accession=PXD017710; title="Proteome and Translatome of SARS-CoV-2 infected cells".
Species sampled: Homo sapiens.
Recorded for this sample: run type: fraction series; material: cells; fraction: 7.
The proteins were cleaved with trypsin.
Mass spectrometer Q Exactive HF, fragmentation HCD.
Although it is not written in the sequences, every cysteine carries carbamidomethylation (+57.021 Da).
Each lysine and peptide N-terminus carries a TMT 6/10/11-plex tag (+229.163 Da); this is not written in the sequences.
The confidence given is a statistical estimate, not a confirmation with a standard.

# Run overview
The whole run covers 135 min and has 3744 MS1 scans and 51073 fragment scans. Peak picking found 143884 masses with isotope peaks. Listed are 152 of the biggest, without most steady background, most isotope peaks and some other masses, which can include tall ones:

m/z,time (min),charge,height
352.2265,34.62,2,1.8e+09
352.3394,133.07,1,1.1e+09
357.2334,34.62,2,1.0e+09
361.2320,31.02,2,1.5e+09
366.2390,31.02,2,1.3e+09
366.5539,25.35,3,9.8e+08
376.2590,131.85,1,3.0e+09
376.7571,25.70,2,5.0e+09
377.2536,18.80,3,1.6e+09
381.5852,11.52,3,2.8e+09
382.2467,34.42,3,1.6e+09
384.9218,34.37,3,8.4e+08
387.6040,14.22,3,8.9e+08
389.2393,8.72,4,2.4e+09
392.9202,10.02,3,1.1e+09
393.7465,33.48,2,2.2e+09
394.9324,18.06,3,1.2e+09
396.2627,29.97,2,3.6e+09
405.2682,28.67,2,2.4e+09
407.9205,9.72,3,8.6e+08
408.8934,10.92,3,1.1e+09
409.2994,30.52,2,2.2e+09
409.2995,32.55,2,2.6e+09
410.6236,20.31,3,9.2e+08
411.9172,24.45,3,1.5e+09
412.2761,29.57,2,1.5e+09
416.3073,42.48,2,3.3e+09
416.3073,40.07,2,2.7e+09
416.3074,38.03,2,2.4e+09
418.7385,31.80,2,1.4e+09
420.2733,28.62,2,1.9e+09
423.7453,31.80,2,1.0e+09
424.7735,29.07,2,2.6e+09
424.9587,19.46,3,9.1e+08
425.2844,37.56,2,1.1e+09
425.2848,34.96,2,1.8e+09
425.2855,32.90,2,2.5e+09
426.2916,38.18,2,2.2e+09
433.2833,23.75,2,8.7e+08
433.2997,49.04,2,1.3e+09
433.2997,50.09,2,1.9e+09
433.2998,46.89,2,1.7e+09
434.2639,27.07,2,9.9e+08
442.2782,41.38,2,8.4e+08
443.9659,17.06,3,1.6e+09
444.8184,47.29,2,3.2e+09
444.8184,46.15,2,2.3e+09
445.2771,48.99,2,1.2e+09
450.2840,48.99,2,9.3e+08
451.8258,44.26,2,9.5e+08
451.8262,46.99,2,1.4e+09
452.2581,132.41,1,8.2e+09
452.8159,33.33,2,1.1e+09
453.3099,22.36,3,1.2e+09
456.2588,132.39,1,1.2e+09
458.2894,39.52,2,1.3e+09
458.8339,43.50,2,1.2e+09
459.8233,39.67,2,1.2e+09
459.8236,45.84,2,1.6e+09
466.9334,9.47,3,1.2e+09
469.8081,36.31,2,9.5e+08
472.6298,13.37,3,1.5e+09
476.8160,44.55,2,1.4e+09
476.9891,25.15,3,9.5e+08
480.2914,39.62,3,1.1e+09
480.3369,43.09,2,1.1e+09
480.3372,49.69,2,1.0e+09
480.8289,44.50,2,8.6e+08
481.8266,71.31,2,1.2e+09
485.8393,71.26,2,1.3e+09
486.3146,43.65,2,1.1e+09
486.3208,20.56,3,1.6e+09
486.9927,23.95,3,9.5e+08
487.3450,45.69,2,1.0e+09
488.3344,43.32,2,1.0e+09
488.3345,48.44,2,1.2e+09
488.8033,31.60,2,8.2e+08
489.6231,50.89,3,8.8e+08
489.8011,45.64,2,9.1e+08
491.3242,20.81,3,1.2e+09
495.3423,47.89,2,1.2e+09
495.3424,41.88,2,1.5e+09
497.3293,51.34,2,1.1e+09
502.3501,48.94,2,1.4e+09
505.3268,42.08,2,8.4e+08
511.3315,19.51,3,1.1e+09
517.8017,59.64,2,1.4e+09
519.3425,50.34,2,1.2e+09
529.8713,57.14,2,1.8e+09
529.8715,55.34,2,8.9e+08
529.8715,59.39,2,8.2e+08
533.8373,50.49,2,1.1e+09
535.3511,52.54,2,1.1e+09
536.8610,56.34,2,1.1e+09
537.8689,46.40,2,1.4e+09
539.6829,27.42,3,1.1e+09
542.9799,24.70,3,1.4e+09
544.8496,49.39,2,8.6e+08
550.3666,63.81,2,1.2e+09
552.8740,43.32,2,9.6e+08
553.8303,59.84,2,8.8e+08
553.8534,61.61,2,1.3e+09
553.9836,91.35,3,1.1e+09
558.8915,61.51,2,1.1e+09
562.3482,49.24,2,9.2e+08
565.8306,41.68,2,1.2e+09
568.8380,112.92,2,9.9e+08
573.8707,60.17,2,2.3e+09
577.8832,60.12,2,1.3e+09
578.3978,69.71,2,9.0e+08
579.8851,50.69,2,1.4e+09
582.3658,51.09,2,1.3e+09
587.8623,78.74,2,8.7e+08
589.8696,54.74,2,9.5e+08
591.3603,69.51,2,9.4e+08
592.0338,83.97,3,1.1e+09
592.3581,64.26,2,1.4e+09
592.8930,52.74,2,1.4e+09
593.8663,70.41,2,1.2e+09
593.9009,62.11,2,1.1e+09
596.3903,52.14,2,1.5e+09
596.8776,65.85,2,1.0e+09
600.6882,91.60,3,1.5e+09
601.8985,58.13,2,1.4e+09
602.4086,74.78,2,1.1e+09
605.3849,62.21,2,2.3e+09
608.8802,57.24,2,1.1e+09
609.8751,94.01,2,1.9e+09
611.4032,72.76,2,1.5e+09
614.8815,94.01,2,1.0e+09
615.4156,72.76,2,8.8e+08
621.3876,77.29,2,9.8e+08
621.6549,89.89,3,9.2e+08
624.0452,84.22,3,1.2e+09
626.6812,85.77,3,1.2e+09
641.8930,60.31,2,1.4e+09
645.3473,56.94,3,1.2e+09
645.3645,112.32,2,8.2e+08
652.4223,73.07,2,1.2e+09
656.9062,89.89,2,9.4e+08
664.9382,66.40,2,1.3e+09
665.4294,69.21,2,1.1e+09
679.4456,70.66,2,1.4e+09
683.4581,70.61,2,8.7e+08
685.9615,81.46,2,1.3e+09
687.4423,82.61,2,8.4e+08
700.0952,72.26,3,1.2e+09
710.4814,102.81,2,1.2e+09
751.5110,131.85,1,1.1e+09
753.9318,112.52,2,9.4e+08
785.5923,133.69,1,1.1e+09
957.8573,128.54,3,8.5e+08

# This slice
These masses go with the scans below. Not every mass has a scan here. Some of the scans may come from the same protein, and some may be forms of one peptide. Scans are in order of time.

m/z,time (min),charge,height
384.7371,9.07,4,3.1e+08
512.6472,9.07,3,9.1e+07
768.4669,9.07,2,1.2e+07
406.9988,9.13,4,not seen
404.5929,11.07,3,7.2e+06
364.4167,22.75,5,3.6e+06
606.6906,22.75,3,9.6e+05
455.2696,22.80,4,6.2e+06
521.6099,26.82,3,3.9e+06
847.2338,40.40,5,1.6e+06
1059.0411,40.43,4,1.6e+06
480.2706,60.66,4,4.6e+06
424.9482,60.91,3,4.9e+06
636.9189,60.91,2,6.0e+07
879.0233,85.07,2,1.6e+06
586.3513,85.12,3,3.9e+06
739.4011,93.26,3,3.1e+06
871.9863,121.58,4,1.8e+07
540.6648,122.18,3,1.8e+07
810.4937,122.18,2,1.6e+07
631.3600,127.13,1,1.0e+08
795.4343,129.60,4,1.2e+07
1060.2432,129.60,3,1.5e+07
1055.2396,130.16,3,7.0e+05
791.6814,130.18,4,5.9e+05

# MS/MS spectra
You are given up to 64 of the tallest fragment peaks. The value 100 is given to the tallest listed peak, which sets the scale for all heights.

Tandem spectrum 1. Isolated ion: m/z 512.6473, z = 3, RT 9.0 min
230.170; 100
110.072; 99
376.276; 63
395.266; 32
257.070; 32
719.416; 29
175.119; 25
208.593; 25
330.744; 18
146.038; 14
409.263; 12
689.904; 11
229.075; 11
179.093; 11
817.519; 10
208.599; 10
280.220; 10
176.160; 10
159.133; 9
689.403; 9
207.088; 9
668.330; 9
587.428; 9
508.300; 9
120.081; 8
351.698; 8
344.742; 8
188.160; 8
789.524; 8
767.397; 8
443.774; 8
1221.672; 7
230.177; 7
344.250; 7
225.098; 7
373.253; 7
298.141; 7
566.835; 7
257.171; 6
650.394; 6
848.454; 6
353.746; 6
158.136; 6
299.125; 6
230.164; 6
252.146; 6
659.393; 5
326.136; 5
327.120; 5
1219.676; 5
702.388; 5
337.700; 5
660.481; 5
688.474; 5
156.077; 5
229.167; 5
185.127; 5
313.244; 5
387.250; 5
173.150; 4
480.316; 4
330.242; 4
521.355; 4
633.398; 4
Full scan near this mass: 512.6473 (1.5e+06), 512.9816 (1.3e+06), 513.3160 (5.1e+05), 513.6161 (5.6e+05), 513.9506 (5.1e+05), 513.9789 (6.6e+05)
Peak labels: 110.072: H immonium, 230.170: cleaved tag, 257.171: y(2)^2, 344.742: b(2)^2, 351.698: y(4)-NH3^2, 376.276: y(1), 409.263: b(3)^2, 443.774: b(4)^2, 587.428: b(1), 650.394: y(3), 660.481: a(2), 688.474: b(2), 702.388: y(4)-NH3, 719.416: y(4), 789.524: a(3), 817.519: b(3), 848.454: y(5)
Putative peptide: KTES[Dehydrated]HHK (prob. 90%)
Protein: Histone H2A type 2-A (H2AC18, Q6FI13) (or a close relative)

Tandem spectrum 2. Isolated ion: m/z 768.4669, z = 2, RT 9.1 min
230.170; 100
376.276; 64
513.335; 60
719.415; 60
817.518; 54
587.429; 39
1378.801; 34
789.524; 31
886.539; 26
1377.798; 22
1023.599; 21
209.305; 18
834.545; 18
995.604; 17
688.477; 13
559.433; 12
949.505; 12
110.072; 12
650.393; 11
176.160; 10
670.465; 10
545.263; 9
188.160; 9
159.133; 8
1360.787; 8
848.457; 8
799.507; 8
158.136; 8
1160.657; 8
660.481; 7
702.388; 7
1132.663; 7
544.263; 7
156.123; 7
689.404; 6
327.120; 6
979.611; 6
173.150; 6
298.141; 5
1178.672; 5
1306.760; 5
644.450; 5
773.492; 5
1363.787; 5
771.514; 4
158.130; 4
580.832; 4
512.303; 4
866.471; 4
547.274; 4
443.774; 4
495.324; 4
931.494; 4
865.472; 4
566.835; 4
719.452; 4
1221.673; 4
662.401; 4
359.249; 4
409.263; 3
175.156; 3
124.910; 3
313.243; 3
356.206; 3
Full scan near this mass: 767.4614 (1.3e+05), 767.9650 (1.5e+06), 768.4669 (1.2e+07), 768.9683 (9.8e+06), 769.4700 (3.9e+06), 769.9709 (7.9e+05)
Same neutral mass as scan 1, in a different charge state and at about the same time. Shared peaks include scan 1's b(1), b(2), b(3), b(4)^2, y(1), y(3), y(4) and y(5).
Peak labels: 110.072: H immonium, 230.170: cleaved tag, 359.249: y(1)-NH3, 376.276: y(1), 443.774: b(4)^2, 495.324: y(2)-H2O, 512.303: b(5)^2, 513.335: y(2), 559.433: a(1), 580.832: b(6)^2, 587.429: b(1), 650.393: y(3), 660.481: a(2), 670.465: b(2)-H2O, 688.477: b(2), 702.388: y(4)-NH3, 719.415: y(4), 789.524: a(3), 799.507: b(3)-H2O, 817.518: b(3), 848.457: y(5), 886.539: b(4), 931.494: y(6)-H2O, 949.505: y(6), 995.604: a(5), 1023.599: b(5), 1132.663: a(6), 1160.657: b(6)
Putative peptide: KTES[Dehydrated]HHK (prob. 90%)
Protein: Histone H2A type 2-A (H2AC18, Q6FI13) (or a close relative)

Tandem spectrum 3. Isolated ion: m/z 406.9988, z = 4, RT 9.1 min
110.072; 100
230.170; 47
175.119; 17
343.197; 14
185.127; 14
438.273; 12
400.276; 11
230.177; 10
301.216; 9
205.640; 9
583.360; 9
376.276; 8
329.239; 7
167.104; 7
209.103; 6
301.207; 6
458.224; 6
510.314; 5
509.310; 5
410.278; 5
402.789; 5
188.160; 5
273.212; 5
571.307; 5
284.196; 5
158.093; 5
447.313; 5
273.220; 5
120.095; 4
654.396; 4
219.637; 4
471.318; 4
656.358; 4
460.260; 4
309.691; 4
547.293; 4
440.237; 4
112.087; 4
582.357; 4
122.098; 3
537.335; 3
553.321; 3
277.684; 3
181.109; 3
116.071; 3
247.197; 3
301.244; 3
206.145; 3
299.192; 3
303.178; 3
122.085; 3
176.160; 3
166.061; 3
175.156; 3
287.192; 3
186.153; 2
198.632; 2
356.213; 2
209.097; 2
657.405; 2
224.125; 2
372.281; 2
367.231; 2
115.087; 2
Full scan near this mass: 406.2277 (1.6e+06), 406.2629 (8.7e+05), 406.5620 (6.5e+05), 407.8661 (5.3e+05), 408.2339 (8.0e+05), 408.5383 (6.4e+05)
Peak labels: 110.072: H immonium, 230.170: cleaved tag, 376.276: y(1), 402.789: y(3)^2, 447.313: y(2), 460.260: b(2), 471.318: y(4)^2, 547.293: b(3), 583.360: y(6)^2
Putative peptide: TESHHKAK (prob. 99%)
Protein: Histone H2A type 2-A (H2AC18, Q6FI13) (or a close relative)

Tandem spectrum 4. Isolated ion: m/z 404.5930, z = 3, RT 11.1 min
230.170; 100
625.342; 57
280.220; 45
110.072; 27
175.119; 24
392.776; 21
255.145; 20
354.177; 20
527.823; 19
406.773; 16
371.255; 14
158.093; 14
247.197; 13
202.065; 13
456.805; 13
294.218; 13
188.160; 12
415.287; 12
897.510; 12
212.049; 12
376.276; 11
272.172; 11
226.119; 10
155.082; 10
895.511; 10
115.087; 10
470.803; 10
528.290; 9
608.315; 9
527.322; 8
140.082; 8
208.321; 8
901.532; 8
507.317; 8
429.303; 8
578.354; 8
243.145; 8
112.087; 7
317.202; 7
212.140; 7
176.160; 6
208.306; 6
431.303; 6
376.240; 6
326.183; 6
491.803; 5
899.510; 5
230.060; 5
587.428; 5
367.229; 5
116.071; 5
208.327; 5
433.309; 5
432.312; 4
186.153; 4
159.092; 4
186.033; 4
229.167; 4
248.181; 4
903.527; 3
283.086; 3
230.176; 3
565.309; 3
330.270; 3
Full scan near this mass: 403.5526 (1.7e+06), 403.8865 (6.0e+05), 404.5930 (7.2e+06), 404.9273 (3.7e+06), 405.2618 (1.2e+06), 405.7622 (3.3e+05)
Peak labels: 112.087: R-NH3 immonium, 158.093: y(1)-NH3, 175.119: y(1), 226.119: int(PGA), 230.170: cleaved tag, 255.145: y(2)-NH3, 272.172: y(2), 294.218: b(1)^2, 354.177: int(PGAQ), 371.255: b(3)^2, 406.773: b(4)^2, 470.803: b(5)^2, 528.290: y(5), 587.428: b(1), 608.315: y(6)-NH3, 625.342: y(6)
Putative peptide: KPGAQPR (prob. 99%)
Protein: Transcription factor 20 (TCF20, Q9UGU0)

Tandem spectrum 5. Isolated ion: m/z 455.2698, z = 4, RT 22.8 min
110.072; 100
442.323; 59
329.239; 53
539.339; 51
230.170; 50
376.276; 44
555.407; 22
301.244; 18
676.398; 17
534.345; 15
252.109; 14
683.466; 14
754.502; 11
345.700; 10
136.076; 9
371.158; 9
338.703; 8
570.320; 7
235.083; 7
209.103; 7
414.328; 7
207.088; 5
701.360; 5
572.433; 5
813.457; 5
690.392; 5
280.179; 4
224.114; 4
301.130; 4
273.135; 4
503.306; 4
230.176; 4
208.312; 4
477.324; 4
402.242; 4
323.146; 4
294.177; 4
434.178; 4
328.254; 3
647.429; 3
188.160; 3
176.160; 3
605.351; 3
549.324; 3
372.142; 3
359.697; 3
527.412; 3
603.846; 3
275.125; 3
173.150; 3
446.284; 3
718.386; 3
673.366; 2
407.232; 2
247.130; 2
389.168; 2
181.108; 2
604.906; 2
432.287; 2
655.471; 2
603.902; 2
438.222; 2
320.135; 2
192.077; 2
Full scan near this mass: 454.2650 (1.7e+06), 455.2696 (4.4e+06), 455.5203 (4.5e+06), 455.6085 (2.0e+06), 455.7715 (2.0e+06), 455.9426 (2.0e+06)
Peak labels: 110.072: H immonium, 136.076: Y immonium, 181.108: int(AH-CO), 209.103: int(AH), 224.114: int(HN-CO), 230.170: cleaved tag, 247.130: int(HH-CO), 252.109: int(HN), 273.135: int(HY-CO), 275.125: int(HH), 301.130: int(HY), 301.244: a(1), 323.146: int(AHN), 329.239: b(1), 338.703: y(3)^2, 376.276: y(1), 389.168: int(HNH), 407.232: y(4)^2, 414.328: a(2), 442.323: b(2), 446.284: b(6)^2, 503.306: b(7)^2, 527.412: a(3), 539.339: y(2), 555.407: b(3), 655.471: a(4), 676.398: y(3), 683.466: b(4), 754.502: b(5), 813.457: y(4)
Putative peptide: VLLQAHNHHYK (prob. 99%)
Protein: Solute carrier family 25 member 16 (SLC25A16, P16260)

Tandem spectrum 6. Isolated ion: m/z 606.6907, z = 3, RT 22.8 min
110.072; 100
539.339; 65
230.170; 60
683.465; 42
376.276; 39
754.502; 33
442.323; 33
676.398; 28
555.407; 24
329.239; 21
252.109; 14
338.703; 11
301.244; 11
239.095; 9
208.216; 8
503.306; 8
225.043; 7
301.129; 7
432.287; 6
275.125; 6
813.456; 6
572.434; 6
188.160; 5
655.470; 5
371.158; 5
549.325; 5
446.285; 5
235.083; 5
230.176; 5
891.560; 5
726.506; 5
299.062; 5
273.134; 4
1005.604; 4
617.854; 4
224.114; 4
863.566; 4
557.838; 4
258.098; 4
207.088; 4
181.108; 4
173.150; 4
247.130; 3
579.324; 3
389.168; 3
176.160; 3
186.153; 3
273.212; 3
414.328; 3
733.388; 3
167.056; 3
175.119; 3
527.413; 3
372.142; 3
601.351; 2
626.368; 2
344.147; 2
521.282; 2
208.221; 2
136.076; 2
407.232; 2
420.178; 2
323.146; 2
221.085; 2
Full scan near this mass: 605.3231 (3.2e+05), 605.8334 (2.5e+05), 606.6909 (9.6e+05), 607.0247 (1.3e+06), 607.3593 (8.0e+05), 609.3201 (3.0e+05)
Same neutral mass as scan 5, at another charge and at about the same time. Shared peaks include scan 5's b(6)^2, b(7)^2, y(1), y(2), y(3), y(3)^2, y(4) and y(4)^2.
Peak labels: 110.072: H immonium, 136.076: Y immonium, 224.114: int(HN-CO), 230.170: cleaved tag, 247.130: int(HH-CO), 252.109: int(HN), 273.134: int(HY-CO), 275.125: int(HH), 301.129: int(HY), 301.244: a(1), 323.146: int(AHN), 329.239: b(1), 338.703: y(3)^2, 376.276: y(1), 389.168: int(HNH), 407.232: y(4)^2, 414.328: a(2), 442.323: b(2), 446.285: b(6)^2, 503.306: b(7)^2, 527.413: a(3), 539.339: y(2), 555.407: b(3), 655.470: a(4), 676.398: y(3), 683.465: b(4), 726.506: a(5), 754.502: b(5), 813.456: y(4), 863.566: a(6), 891.560: b(6), 1005.604: b(7)
Putative peptide: VLLQAHNHHYK (prob. 99%)
Protein: Solute carrier family 25 member 16 (SLC25A16, P16260)

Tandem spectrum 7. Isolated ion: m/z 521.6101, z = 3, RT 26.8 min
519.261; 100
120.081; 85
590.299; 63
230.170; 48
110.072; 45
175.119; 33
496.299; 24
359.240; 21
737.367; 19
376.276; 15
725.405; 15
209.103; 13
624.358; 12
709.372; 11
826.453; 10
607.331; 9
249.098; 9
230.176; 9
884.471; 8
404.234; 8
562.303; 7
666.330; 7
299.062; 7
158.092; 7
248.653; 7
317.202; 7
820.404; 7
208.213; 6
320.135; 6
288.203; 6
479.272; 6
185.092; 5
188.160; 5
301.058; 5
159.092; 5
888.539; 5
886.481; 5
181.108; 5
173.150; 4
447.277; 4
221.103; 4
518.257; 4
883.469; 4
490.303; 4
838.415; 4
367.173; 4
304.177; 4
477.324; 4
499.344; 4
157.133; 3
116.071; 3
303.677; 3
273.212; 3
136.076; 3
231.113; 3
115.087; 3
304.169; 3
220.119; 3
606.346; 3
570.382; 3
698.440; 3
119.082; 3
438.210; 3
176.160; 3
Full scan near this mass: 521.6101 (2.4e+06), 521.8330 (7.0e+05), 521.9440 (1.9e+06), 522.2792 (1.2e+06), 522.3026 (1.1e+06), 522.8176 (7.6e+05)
Peak labels: 110.072: H immonium, 120.081: F immonium, 158.092: y(1)-NH3, 175.119: y(1), 181.108: int(HA-CO), 209.103: int(HA), 230.170: cleaved tag, 248.653: y(4)^2, 288.203: y(2), 304.169: y(5)-NH3^2, 317.202: b(1), 359.240: y(3), 367.173: int(TQH), 404.234: b(2), 438.210: int(TQHA), 479.272: y(4)-NH3, 496.299: y(4), 519.261: b(3), 562.303: a(4), 590.299: b(4), 607.331: y(5)-NH3, 624.358: y(5), 709.372: a(5), 725.405: y(6), 737.367: b(5), 820.404: b(6)-H2O, 826.453: y(7), 838.415: b(6)
Putative peptide: SSDAFTTQHALR (prob. 99%)
Protein: Chromosome-associated kinesin KIF4A (KIF4A, O95239)

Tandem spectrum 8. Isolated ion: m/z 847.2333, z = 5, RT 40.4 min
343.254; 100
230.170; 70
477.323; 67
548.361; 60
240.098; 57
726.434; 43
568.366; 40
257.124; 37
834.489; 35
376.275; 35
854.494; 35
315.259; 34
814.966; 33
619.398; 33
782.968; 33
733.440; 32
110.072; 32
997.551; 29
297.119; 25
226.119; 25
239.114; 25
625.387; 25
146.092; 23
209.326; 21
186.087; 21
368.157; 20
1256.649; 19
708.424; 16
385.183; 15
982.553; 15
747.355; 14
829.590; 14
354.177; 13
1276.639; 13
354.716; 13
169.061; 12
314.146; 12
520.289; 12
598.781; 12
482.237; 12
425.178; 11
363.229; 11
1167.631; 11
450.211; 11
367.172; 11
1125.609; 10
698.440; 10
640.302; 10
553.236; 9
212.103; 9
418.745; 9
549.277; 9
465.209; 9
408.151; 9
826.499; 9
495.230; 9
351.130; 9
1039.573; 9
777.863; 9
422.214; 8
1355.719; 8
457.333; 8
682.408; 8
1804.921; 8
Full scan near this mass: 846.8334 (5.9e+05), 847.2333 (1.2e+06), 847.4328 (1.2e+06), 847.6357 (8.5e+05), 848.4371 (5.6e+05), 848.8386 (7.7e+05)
Peak labels: 110.072: H immonium, 186.087: int(QG), 226.119: int(PQ), 230.170: cleaved tag, 257.124: int(QQ), 314.146: int(QQG), 315.259: a(1), 343.254: b(1), 354.177: int(QQP), 376.275: y(1), 385.183: int(QQQ), 450.211: int(QHPS), 477.323: y(2), 482.237: int(QQQP), 548.361: y(3), 549.277: int(PSQHV), 568.366: b(3), 619.398: y(4), 625.387: b(4), 640.302: int(PQGTQQ), 698.440: a(5), 708.424: b(5)-H2O, 726.434: b(5), 733.440: y(5), 747.355: int(PQQQQH), 826.499: a(6), 834.489: y(6), 854.494: b(6), 982.553: b(7), 997.551: y(7), 1039.573: b(8), 1125.609: y(8), 1167.631: b(9), 1256.649: y(9), 1355.719: y(10), 1804.921: y(14)
Putative peptide: IPQGTQQGQQQQQPQQQQHPSQHVMQYTNAATK via the M+2 peak (prob. 95%)
Protein: Transcription factor 20 (TCF20, Q9UGU0)

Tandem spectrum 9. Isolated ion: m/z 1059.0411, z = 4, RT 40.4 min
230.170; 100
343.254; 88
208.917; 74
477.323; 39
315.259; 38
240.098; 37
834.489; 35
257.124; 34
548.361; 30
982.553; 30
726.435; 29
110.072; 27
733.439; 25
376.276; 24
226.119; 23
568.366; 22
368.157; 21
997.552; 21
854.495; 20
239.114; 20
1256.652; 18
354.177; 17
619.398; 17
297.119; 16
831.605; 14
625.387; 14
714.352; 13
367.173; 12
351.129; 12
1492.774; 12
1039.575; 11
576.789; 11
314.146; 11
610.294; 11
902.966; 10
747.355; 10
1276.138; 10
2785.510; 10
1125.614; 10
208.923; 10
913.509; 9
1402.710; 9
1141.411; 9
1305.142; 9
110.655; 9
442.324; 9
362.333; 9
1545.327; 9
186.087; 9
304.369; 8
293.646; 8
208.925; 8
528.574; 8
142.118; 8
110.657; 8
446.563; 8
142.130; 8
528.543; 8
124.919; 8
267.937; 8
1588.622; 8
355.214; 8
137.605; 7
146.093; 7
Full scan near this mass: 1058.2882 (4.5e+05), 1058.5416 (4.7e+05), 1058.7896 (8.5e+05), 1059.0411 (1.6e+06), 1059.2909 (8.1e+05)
Peak labels: 110.072: H immonium, 186.087: int(QG), 226.119: int(PQ), 230.170: cleaved tag, 257.124: int(QQ), 314.146: int(QQG), 315.259: a(1), 343.254: b(1), 354.177: int(QQP), 376.276: y(1), 477.323: y(2), 548.361: y(3), 568.366: b(3), 610.294: int(PQQQQ), 619.398: y(4), 625.387: b(4), 726.435: b(5), 733.439: y(5), 747.355: int(PQQQQH), 834.489: y(6), 854.495: b(6), 902.966: y(14)^2, 982.553: b(7), 997.552: y(7), 1039.575: b(8), 1125.614: y(8), 1256.652: y(9), 1276.138: y(20)^2, 1492.774: y(11)
Putative peptide: IPQGTQQGQQQQQPQQQQHPSQHVMQYTNAATK via the M+3 peak (prob. 98%)
Protein: Transcription factor 20 (TCF20, Q9UGU0)

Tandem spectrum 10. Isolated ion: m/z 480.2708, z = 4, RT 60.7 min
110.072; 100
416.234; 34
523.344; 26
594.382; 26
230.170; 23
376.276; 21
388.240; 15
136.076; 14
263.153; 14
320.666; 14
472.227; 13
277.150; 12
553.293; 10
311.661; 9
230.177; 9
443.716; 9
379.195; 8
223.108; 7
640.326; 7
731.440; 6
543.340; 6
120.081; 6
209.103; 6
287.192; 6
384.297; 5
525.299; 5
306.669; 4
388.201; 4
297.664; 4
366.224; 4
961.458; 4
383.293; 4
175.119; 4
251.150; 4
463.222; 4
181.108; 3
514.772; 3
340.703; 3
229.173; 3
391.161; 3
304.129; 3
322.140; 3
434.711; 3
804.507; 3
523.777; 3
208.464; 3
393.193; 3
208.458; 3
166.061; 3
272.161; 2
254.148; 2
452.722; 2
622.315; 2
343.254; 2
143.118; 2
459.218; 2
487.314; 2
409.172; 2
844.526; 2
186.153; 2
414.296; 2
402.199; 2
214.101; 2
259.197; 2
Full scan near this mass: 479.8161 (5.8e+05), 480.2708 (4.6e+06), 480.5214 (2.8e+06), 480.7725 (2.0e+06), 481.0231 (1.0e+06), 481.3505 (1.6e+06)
Peak labels: 110.072: H immonium, 120.081: F immonium, 136.076: Y immonium, 181.108: int(HA-CO), 209.103: int(HA), 230.170: cleaved tag, 251.150: int(IH), 254.148: int(TGI-H2O), 259.197: a(1), 272.161: int(TGI), 277.150: b(3)^2, 287.192: b(1), 304.129: int(YTG-H2O), 311.661: b(4)-H2O^2, 320.666: b(4)^2, 322.140: int(YTG), 366.224: y(4)^2, 376.276: y(1), 388.240: a(2), 393.193: b(5)-H2O^2, 402.199: b(5)^2, 409.172: int(SYTG), 416.234: b(2), 443.716: b(6)-H2O^2, 452.722: b(6)^2, 472.227: b(7)-H2O^2, 523.344: y(2), 525.299: a(3), 553.293: b(3), 594.382: y(3), 622.315: b(4)-H2O, 640.326: b(4), 731.440: y(4), 844.526: y(5), 961.458: b(7)
Putative peptide: GEHSYTGIIHAFK (prob. 99%)
Protein: Solute carrier family 25 member 16 (SLC25A16, P16260)

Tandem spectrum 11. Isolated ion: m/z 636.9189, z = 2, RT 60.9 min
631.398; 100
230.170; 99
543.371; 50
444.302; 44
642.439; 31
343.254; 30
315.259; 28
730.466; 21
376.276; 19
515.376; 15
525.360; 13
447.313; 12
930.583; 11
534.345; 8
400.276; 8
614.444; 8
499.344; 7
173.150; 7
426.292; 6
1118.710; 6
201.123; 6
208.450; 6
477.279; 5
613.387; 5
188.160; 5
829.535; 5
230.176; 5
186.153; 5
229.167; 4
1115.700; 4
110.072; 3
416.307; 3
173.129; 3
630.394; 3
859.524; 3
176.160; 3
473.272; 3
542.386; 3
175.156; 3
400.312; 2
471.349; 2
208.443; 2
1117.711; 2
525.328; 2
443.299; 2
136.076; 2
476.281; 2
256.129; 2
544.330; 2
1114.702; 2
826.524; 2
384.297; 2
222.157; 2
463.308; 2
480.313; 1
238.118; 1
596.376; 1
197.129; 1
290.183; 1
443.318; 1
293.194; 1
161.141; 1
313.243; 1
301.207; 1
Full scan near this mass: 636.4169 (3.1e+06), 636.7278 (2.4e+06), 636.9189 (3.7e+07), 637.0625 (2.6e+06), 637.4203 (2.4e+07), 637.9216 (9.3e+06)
Peak labels: 173.129: int(TV-CO), 197.129: int(VP), 201.123: int(TV), 230.170: cleaved tag, 238.118: int(PSA-H2O), 256.129: int(PSA), 315.259: a(1), 343.254: b(1), 376.276: y(1), 416.307: a(2), 426.292: b(2)-H2O, 444.302: b(2), 447.313: y(2), 515.376: a(3), 525.360: b(3)-H2O, 534.345: y(3), 543.371: b(3), 613.387: y(4)-H2O, 614.444: a(4), 631.398: y(4), 642.439: b(4), 730.466: y(5), 826.524: b(6), 829.535: y(6), 930.583: y(7)
Putative peptide: ITVVPSAK (prob. 99%)
Protein: GTP-binding protein 4 (GTPBP4, Q9BZE4)

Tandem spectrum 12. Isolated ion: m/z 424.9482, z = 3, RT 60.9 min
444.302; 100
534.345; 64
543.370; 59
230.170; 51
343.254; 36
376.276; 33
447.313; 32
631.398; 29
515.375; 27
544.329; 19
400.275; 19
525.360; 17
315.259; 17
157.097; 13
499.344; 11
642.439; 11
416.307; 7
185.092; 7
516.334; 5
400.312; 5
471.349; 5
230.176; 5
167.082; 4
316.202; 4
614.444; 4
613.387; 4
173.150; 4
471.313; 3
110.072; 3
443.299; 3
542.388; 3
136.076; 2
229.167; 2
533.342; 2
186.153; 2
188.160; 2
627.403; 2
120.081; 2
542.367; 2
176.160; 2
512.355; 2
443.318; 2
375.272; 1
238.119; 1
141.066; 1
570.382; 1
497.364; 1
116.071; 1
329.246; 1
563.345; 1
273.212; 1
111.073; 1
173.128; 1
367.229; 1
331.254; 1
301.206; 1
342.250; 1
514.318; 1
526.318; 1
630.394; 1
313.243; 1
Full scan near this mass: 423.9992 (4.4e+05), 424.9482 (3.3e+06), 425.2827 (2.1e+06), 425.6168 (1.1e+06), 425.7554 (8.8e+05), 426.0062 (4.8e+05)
The same neutral mass as scan 11, at another charge and at about the same time. Recurring here: that scan's b(1), b(2), b(3), b(4), y(1), y(2), y(3) and y(4).
Peak labels: 157.097: int(PS-CO), 167.082: int(PS-H2O), 185.092: int(PS), 230.170: cleaved tag, 315.259: a(1), 316.202: y(4)^2, 343.254: b(1), 376.276: y(1), 416.307: a(2), 444.302: b(2), 447.313: y(2), 515.375: a(3), 516.334: y(3)-H2O, 525.360: b(3)-H2O, 534.345: y(3), 543.370: b(3), 613.387: y(4)-H2O, 614.444: a(4), 631.398: y(4), 642.439: b(4)
Putative peptide: ITVVPSAK (prob. 99%)
Protein: GTP-binding protein 4 (GTPBP4, Q9BZE4)

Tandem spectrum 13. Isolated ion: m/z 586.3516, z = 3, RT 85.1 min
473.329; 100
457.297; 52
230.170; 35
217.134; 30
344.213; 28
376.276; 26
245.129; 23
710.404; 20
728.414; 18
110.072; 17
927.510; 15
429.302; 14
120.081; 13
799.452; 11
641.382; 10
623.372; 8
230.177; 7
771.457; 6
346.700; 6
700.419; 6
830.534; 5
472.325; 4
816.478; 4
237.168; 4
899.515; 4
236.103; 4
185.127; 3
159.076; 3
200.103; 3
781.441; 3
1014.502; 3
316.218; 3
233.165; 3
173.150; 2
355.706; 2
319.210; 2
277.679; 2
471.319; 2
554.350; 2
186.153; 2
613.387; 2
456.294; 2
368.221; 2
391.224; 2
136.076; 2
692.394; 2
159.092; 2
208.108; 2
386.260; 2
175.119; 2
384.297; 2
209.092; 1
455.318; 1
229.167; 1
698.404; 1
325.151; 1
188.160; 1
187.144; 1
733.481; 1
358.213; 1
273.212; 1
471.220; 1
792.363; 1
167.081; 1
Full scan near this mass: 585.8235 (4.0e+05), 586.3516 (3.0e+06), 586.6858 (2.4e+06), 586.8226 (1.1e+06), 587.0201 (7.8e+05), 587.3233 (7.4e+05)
Peak labels: 120.081: F immonium, 159.076: int(SA), 200.103: int(AQ), 217.134: int(PF-CO), 230.170: cleaved tag, 237.168: y(2)^2, 245.129: int(PF), 316.218: a(1), 344.213: b(1), 358.213: int(PFI), 376.276: y(1), 429.302: a(2), 455.318: y(2)-H2O, 457.297: b(2), 471.220: int(PSSAQ), 473.329: y(2), 554.350: b(3), 613.387: a(4), 623.372: b(4)-H2O, 641.382: b(4), 700.419: a(5), 710.404: b(5)-H2O, 728.414: b(5), 733.481: y(4), 771.457: a(6), 781.441: b(6)-H2O, 799.452: b(6), 830.534: y(5), 899.515: a(7), 927.510: b(7)
Putative peptide: NLPSSAQPFIPK (prob. 99%)
Protein: Regulation of nuclear pre-mRNA domain-containing protein 2 (RPRD2, Q5VT52)

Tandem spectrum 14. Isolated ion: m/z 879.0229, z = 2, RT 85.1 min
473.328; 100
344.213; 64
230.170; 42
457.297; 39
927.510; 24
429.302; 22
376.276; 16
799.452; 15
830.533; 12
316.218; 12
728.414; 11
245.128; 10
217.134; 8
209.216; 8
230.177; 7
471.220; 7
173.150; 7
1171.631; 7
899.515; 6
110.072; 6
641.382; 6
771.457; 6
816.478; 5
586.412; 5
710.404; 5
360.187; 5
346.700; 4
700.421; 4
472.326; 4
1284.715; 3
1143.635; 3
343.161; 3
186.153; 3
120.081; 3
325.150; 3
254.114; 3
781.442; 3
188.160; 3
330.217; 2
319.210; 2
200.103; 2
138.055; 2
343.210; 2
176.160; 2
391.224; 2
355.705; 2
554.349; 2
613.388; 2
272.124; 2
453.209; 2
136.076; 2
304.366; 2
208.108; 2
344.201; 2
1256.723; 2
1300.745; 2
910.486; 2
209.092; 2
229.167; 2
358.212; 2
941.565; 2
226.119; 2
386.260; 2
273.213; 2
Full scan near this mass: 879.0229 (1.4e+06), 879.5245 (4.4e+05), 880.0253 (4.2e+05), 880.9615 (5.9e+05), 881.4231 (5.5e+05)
The same neutral mass as scan 13, at another charge and at about the same time. Recurring here: scan 13's b(3), b(4), b(5), b(6), b(7), y(1), y(2) and y(5).
Peak labels: 120.081: F immonium, 200.103: int(AQ), 217.134: int(PF-CO), 226.119: int(QP), 230.170: cleaved tag, 245.128: int(PF), 254.114: int(PSS-H2O), 272.124: int(PSS), 316.218: a(1), 343.161: int(PSSA), 344.213: b(1), 358.212: int(PFI), 376.276: y(1), 429.302: a(2), 457.297: b(2), 471.220: int(PSSAQ), 473.328: y(2), 554.349: b(3), 586.412: y(3), 613.388: a(4), 641.382: b(4), 700.421: a(5), 710.404: b(5)-H2O, 728.414: b(5), 771.457: a(6), 781.442: b(6)-H2O, 799.452: b(6), 830.533: y(5), 899.515: a(7), 910.486: b(7)-NH3, 927.510: b(7), 941.565: y(6)-NH3, 1143.635: a(9), 1171.631: b(9), 1256.723: a(10), 1284.715: b(10), 1300.745: y(10)
Putative peptide: NLPSSAQPFIPK (prob. 99%)
Protein: Regulation of nuclear pre-mRNA domain-containing protein 2 (RPRD2, Q5VT52)

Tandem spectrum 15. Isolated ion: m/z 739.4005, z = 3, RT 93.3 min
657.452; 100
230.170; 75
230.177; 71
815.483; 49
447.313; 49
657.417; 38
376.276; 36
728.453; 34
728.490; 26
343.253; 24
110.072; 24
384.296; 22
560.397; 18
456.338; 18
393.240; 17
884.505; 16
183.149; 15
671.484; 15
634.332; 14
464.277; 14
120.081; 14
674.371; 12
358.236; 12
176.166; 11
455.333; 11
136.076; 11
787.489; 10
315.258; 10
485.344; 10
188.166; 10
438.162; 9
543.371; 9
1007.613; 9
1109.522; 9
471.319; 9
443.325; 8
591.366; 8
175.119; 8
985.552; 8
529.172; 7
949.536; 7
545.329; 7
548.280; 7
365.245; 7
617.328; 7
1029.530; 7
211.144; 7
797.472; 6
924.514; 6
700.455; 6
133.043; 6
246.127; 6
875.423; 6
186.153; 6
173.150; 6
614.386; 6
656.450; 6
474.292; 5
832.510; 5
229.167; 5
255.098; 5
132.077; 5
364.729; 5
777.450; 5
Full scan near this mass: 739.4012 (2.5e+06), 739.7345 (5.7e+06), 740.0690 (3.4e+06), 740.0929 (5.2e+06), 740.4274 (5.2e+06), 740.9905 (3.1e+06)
Peak labels: -
Putative peptide: unassigned

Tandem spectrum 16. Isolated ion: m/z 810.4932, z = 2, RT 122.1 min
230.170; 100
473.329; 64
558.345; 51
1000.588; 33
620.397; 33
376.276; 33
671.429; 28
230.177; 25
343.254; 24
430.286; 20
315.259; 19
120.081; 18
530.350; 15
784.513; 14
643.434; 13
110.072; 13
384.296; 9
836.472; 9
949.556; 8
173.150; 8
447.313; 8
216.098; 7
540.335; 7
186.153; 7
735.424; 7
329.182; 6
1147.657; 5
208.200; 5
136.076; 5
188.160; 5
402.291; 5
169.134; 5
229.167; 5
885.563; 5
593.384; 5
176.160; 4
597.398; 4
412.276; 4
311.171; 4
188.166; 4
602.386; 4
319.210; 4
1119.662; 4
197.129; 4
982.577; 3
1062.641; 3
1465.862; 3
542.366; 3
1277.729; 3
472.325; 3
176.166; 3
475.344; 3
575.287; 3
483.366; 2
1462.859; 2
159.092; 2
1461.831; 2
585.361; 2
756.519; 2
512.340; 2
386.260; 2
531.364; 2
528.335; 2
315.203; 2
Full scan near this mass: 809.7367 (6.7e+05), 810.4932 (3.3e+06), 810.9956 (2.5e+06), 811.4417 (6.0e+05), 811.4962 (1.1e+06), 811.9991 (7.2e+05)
Peak labels: 120.081: F immonium, 216.098: int(SQ), 230.170: cleaved tag, 311.171: int(SQI-H2O), 315.259: a(1), 329.182: int(SQI), 343.254: b(1), 376.276: y(1), 402.291: a(2), 412.276: b(2)-H2O, 430.286: b(2), 473.329: y(2), 530.350: a(3), 540.335: b(3)-H2O, 558.345: b(3), 602.386: y(3)-H2O, 620.397: y(3), 643.434: a(4), 671.429: b(4), 735.424: y(4), 756.519: a(5), 784.513: b(5), 836.472: y(5), 885.563: b(6), 949.556: y(6), 982.577: b(7)-H2O, 1000.588: b(7), 1062.641: y(7), 1119.662: a(8), 1147.657: b(8), 1277.729: y(9)
Putative peptide: LSQILTDFPK (prob. 99%)
Protein: GTP-binding protein 4 (GTPBP4, Q9BZE4)

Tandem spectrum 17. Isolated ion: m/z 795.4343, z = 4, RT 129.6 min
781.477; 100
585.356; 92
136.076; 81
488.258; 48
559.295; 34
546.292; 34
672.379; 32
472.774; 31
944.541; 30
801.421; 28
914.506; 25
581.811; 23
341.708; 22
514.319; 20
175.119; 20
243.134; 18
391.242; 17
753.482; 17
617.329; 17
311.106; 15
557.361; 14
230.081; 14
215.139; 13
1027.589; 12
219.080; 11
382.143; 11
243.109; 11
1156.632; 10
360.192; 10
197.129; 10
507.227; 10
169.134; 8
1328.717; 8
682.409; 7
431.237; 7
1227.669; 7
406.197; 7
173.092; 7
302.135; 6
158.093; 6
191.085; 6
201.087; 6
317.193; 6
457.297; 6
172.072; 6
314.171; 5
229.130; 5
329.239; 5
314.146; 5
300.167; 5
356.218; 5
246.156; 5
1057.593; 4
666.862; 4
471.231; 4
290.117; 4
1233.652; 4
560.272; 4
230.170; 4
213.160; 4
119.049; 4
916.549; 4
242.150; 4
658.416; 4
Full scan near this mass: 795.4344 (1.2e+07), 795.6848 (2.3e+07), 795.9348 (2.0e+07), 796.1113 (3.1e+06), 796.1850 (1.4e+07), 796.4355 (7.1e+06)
Peak labels: 136.076: Y immonium, 158.093: y(1)-NH3, 169.134: int(PV-CO), 172.072: int(GN), 173.092: int(TA), 175.119: y(1), 191.085: int(M[Oxidation]A-CO), 197.129: int(PV), 201.087: int(AE), 213.160: int(VL), 215.139: int(LT), 219.080: int(M[Oxidation]A), 229.130: y(2)-NH3, 230.170: cleaved tag, 242.150: int(AAV), 243.109: int(AGN), 243.134: int(LE), 246.156: y(2), 290.117: int(M[Oxidation]AA), 300.167: y(3)-NH3, 302.135: int(TAE), 311.106: int(YM[Oxidation]), 314.146: int(AGNA), 314.171: int(AEI), 317.193: y(3), 329.239: b(1), 356.218: int(EIL), 360.192: int(PVY), 382.143: int(YM[Oxidation]A), 406.197: int(LEY), 431.237: y(4), 457.297: b(3), 471.231: y(5)-NH3, 488.258: y(5), 507.227: int(PVYM[Oxidation]), 514.319: b(4), 557.361: a(5), 559.295: y(6), 585.356: b(5), 672.379: y(7), 682.409: b(6), 753.482: a(7), 781.477: b(7), 801.421: y(8), 914.506: y(9), 916.549: a(8), 944.541: b(8), 1027.589: y(10), 1156.632: y(11), 1227.669: y(12), 1233.652: b(11), 1328.717: y(13)
Putative peptide: VGAGAPVYM[Oxidation]AAVLEYLTAEILELAGNAAR (prob. 99%)
Protein: Histone H2A type 2-A (H2AC18, Q6FI13) (or a close relative)

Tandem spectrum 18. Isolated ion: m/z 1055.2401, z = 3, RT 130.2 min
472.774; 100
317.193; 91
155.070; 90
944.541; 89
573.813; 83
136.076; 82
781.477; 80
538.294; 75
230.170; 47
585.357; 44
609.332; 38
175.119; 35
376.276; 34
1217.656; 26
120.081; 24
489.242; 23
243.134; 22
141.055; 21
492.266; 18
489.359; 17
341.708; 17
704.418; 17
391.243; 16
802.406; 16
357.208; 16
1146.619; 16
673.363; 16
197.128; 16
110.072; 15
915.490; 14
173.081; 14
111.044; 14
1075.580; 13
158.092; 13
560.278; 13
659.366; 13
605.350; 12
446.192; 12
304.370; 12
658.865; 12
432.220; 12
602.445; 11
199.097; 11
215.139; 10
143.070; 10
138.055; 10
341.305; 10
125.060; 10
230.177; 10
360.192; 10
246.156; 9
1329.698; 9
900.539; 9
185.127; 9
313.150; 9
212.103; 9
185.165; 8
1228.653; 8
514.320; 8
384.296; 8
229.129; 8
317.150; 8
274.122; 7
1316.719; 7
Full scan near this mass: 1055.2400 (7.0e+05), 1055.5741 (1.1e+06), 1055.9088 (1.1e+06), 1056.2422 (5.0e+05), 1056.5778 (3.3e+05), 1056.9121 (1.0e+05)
Against scan 17, this peptide measures about 15.01 Da lighter. Shared peaks include scan 17's b(4), b(5), b(7), b(8), y(1), y(2) and y(3).
Peak labels: 136.076: Y immonium, 158.092: y(1)-NH3, 175.119: y(1), 185.127: int(LA), 197.128: int(PV), 215.139: int(LT), 229.129: y(2)-NH3, 230.170: cleaved tag, 243.134: int(LE), 246.156: y(2), 274.122: int(MAA), 317.193: y(3), 360.192: int(PVY), 432.220: y(4), 489.242: y(5), 514.320: b(4), 560.278: y(6), 585.357: b(5), 673.363: y(7), 781.477: b(7), 802.406: y(8), 915.490: y(9), 944.541: b(8), 1075.580: b(9), 1146.619: b(10), 1217.656: b(11), 1228.653: y(12), 1316.719: b(12), 1329.698: y(13)
Putative peptide: VGAGAPVYMAAVLEYLTAEILELAGN[Deamidated]AAR (prob. 99%)
Protein: Histone H2A type 2-A (H2AC18, Q6FI13) (or a close relative)

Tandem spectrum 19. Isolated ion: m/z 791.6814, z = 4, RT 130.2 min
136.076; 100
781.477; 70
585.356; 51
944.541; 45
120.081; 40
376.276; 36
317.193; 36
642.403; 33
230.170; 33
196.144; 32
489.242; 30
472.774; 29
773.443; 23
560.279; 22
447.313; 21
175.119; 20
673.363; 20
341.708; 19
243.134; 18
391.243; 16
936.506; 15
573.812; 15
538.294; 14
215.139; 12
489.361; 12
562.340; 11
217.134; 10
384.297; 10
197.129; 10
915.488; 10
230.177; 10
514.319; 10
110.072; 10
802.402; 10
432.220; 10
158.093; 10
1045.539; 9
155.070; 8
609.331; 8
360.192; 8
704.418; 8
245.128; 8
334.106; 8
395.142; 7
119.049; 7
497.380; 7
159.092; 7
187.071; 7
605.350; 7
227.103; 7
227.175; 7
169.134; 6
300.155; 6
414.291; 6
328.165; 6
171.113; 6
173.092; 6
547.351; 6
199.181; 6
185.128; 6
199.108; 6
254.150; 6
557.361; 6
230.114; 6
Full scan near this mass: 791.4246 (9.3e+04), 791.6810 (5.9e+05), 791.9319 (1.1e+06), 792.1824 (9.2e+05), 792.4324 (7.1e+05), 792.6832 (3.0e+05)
The same neutral mass as scan 18, in a different charge state and at about the same time. Shared peaks include scan 18's y(1), y(3), y(4), y(5), y(6), y(7), y(8) and y(9).
Peak labels: 136.076: Y immonium, 158.093: y(1)-NH3, 169.134: int(PV-CO), 171.113: int(AV), 173.092: int(TA), 175.119: y(1), 185.128: int(LA), 187.071: int(N[Deamidated]A), 197.129: int(PV), 199.181: int(IL-CO), 215.139: int(LT), 227.175: int(IL), 230.170: cleaved tag, 243.134: int(LE), 317.193: y(3), 360.192: int(PVY), 432.220: y(4), 489.242: y(5), 514.319: b(4), 557.361: a(5), 560.279: y(6), 585.356: b(5), 673.363: y(7), 781.477: b(7), 802.402: y(8), 915.488: y(9), 944.541: b(8)
Putative peptide: VGAGAPVYMAAVLEYLTAEILELAGN[Deamidated]AAR (prob. 90%)
Protein: Histone H2A type 2-A (H2AC18, Q6FI13) (or a close relative)

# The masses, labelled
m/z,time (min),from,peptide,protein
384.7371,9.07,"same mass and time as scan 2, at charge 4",KTES[Dehydrated]HHK,H2AC18 (or a close relative)
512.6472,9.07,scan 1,KTES[Dehydrated]HHK,H2AC18 (or a close relative)
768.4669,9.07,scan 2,KTES[Dehydrated]HHK,H2AC18 (or a close relative)
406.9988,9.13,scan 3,TESHHKAK,H2AC18 (or a close relative)
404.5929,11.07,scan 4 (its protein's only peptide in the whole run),KPGAQPR,TCF20 (rests on one peptide)
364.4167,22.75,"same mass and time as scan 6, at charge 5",VLLQAHNHHYK,SLC25A16
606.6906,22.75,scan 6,VLLQAHNHHYK,SLC25A16
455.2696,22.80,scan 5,VLLQAHNHHYK,SLC25A16
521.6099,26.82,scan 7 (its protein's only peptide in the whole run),SSDAFTTQHALR,KIF4A (rests on one peptide)
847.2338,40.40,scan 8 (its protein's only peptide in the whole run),IPQGTQQGQQQQQPQQQQHPSQHVMQYTNAATK via the M+2 peak,TCF20 (rests on one peptide)
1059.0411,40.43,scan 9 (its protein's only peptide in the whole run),IPQGTQQGQQQQQPQQQQHPSQHVMQYTNAATK via the M+3 peak,TCF20 (rests on one peptide)
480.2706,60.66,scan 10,GEHSYTGIIHAFK,SLC25A16
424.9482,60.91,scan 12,ITVVPSAK,GTPBP4
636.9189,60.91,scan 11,ITVVPSAK,GTPBP4
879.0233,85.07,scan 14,NLPSSAQPFIPK,RPRD2
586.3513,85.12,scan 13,NLPSSAQPFIPK,RPRD2
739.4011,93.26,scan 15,no label,-
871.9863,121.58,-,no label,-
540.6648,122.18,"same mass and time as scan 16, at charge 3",LSQILTDFPK,GTPBP4
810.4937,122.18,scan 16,LSQILTDFPK,GTPBP4
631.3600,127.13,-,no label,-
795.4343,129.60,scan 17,VGAGAPVYM[Oxidation]AAVLEYLTAEILELAGNAAR,H2AC18 (or a close relative)
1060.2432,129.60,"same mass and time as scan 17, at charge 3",VGAGAPVYM[Oxidation]AAVLEYLTAEILELAGNAAR,H2AC18 (or a close relative)
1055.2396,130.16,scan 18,VGAGAPVYMAAVLEYLTAEILELAGN[Deamidated]AAR,H2AC18 (or a close relative)
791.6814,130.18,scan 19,VGAGAPVYMAAVLEYLTAEILELAGN[Deamidated]AAR,H2AC18 (or a close relative)

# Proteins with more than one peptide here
- Scans 1, 2, 3, 17, 18 and 19: 3 peptides of Histone H2A type 2-A (H2AC18, Q6FI13). These scans cover residues 44-72 and 120-128 of its 130 residues. Each could also come from a close relative.
- Scans 4, 8 and 9: 2 peptides of Transcription factor 20 (TCF20, Q9UGU0). These scans cover residues 305-337 and 1588-1594 of its 1960 residues.
- Scans 5, 6 and 10: 2 peptides of Solute carrier family 25 member 16 (SLC25A16, P16260). These scans cover residues 62-72 and 164-176 of its 332 residues.
- Scans 11, 12 and 16: 2 peptides of GTP-binding protein 4 (GTPBP4, Q9BZE4). These scans cover residues 9-16 and 62-71 of its 634 residues.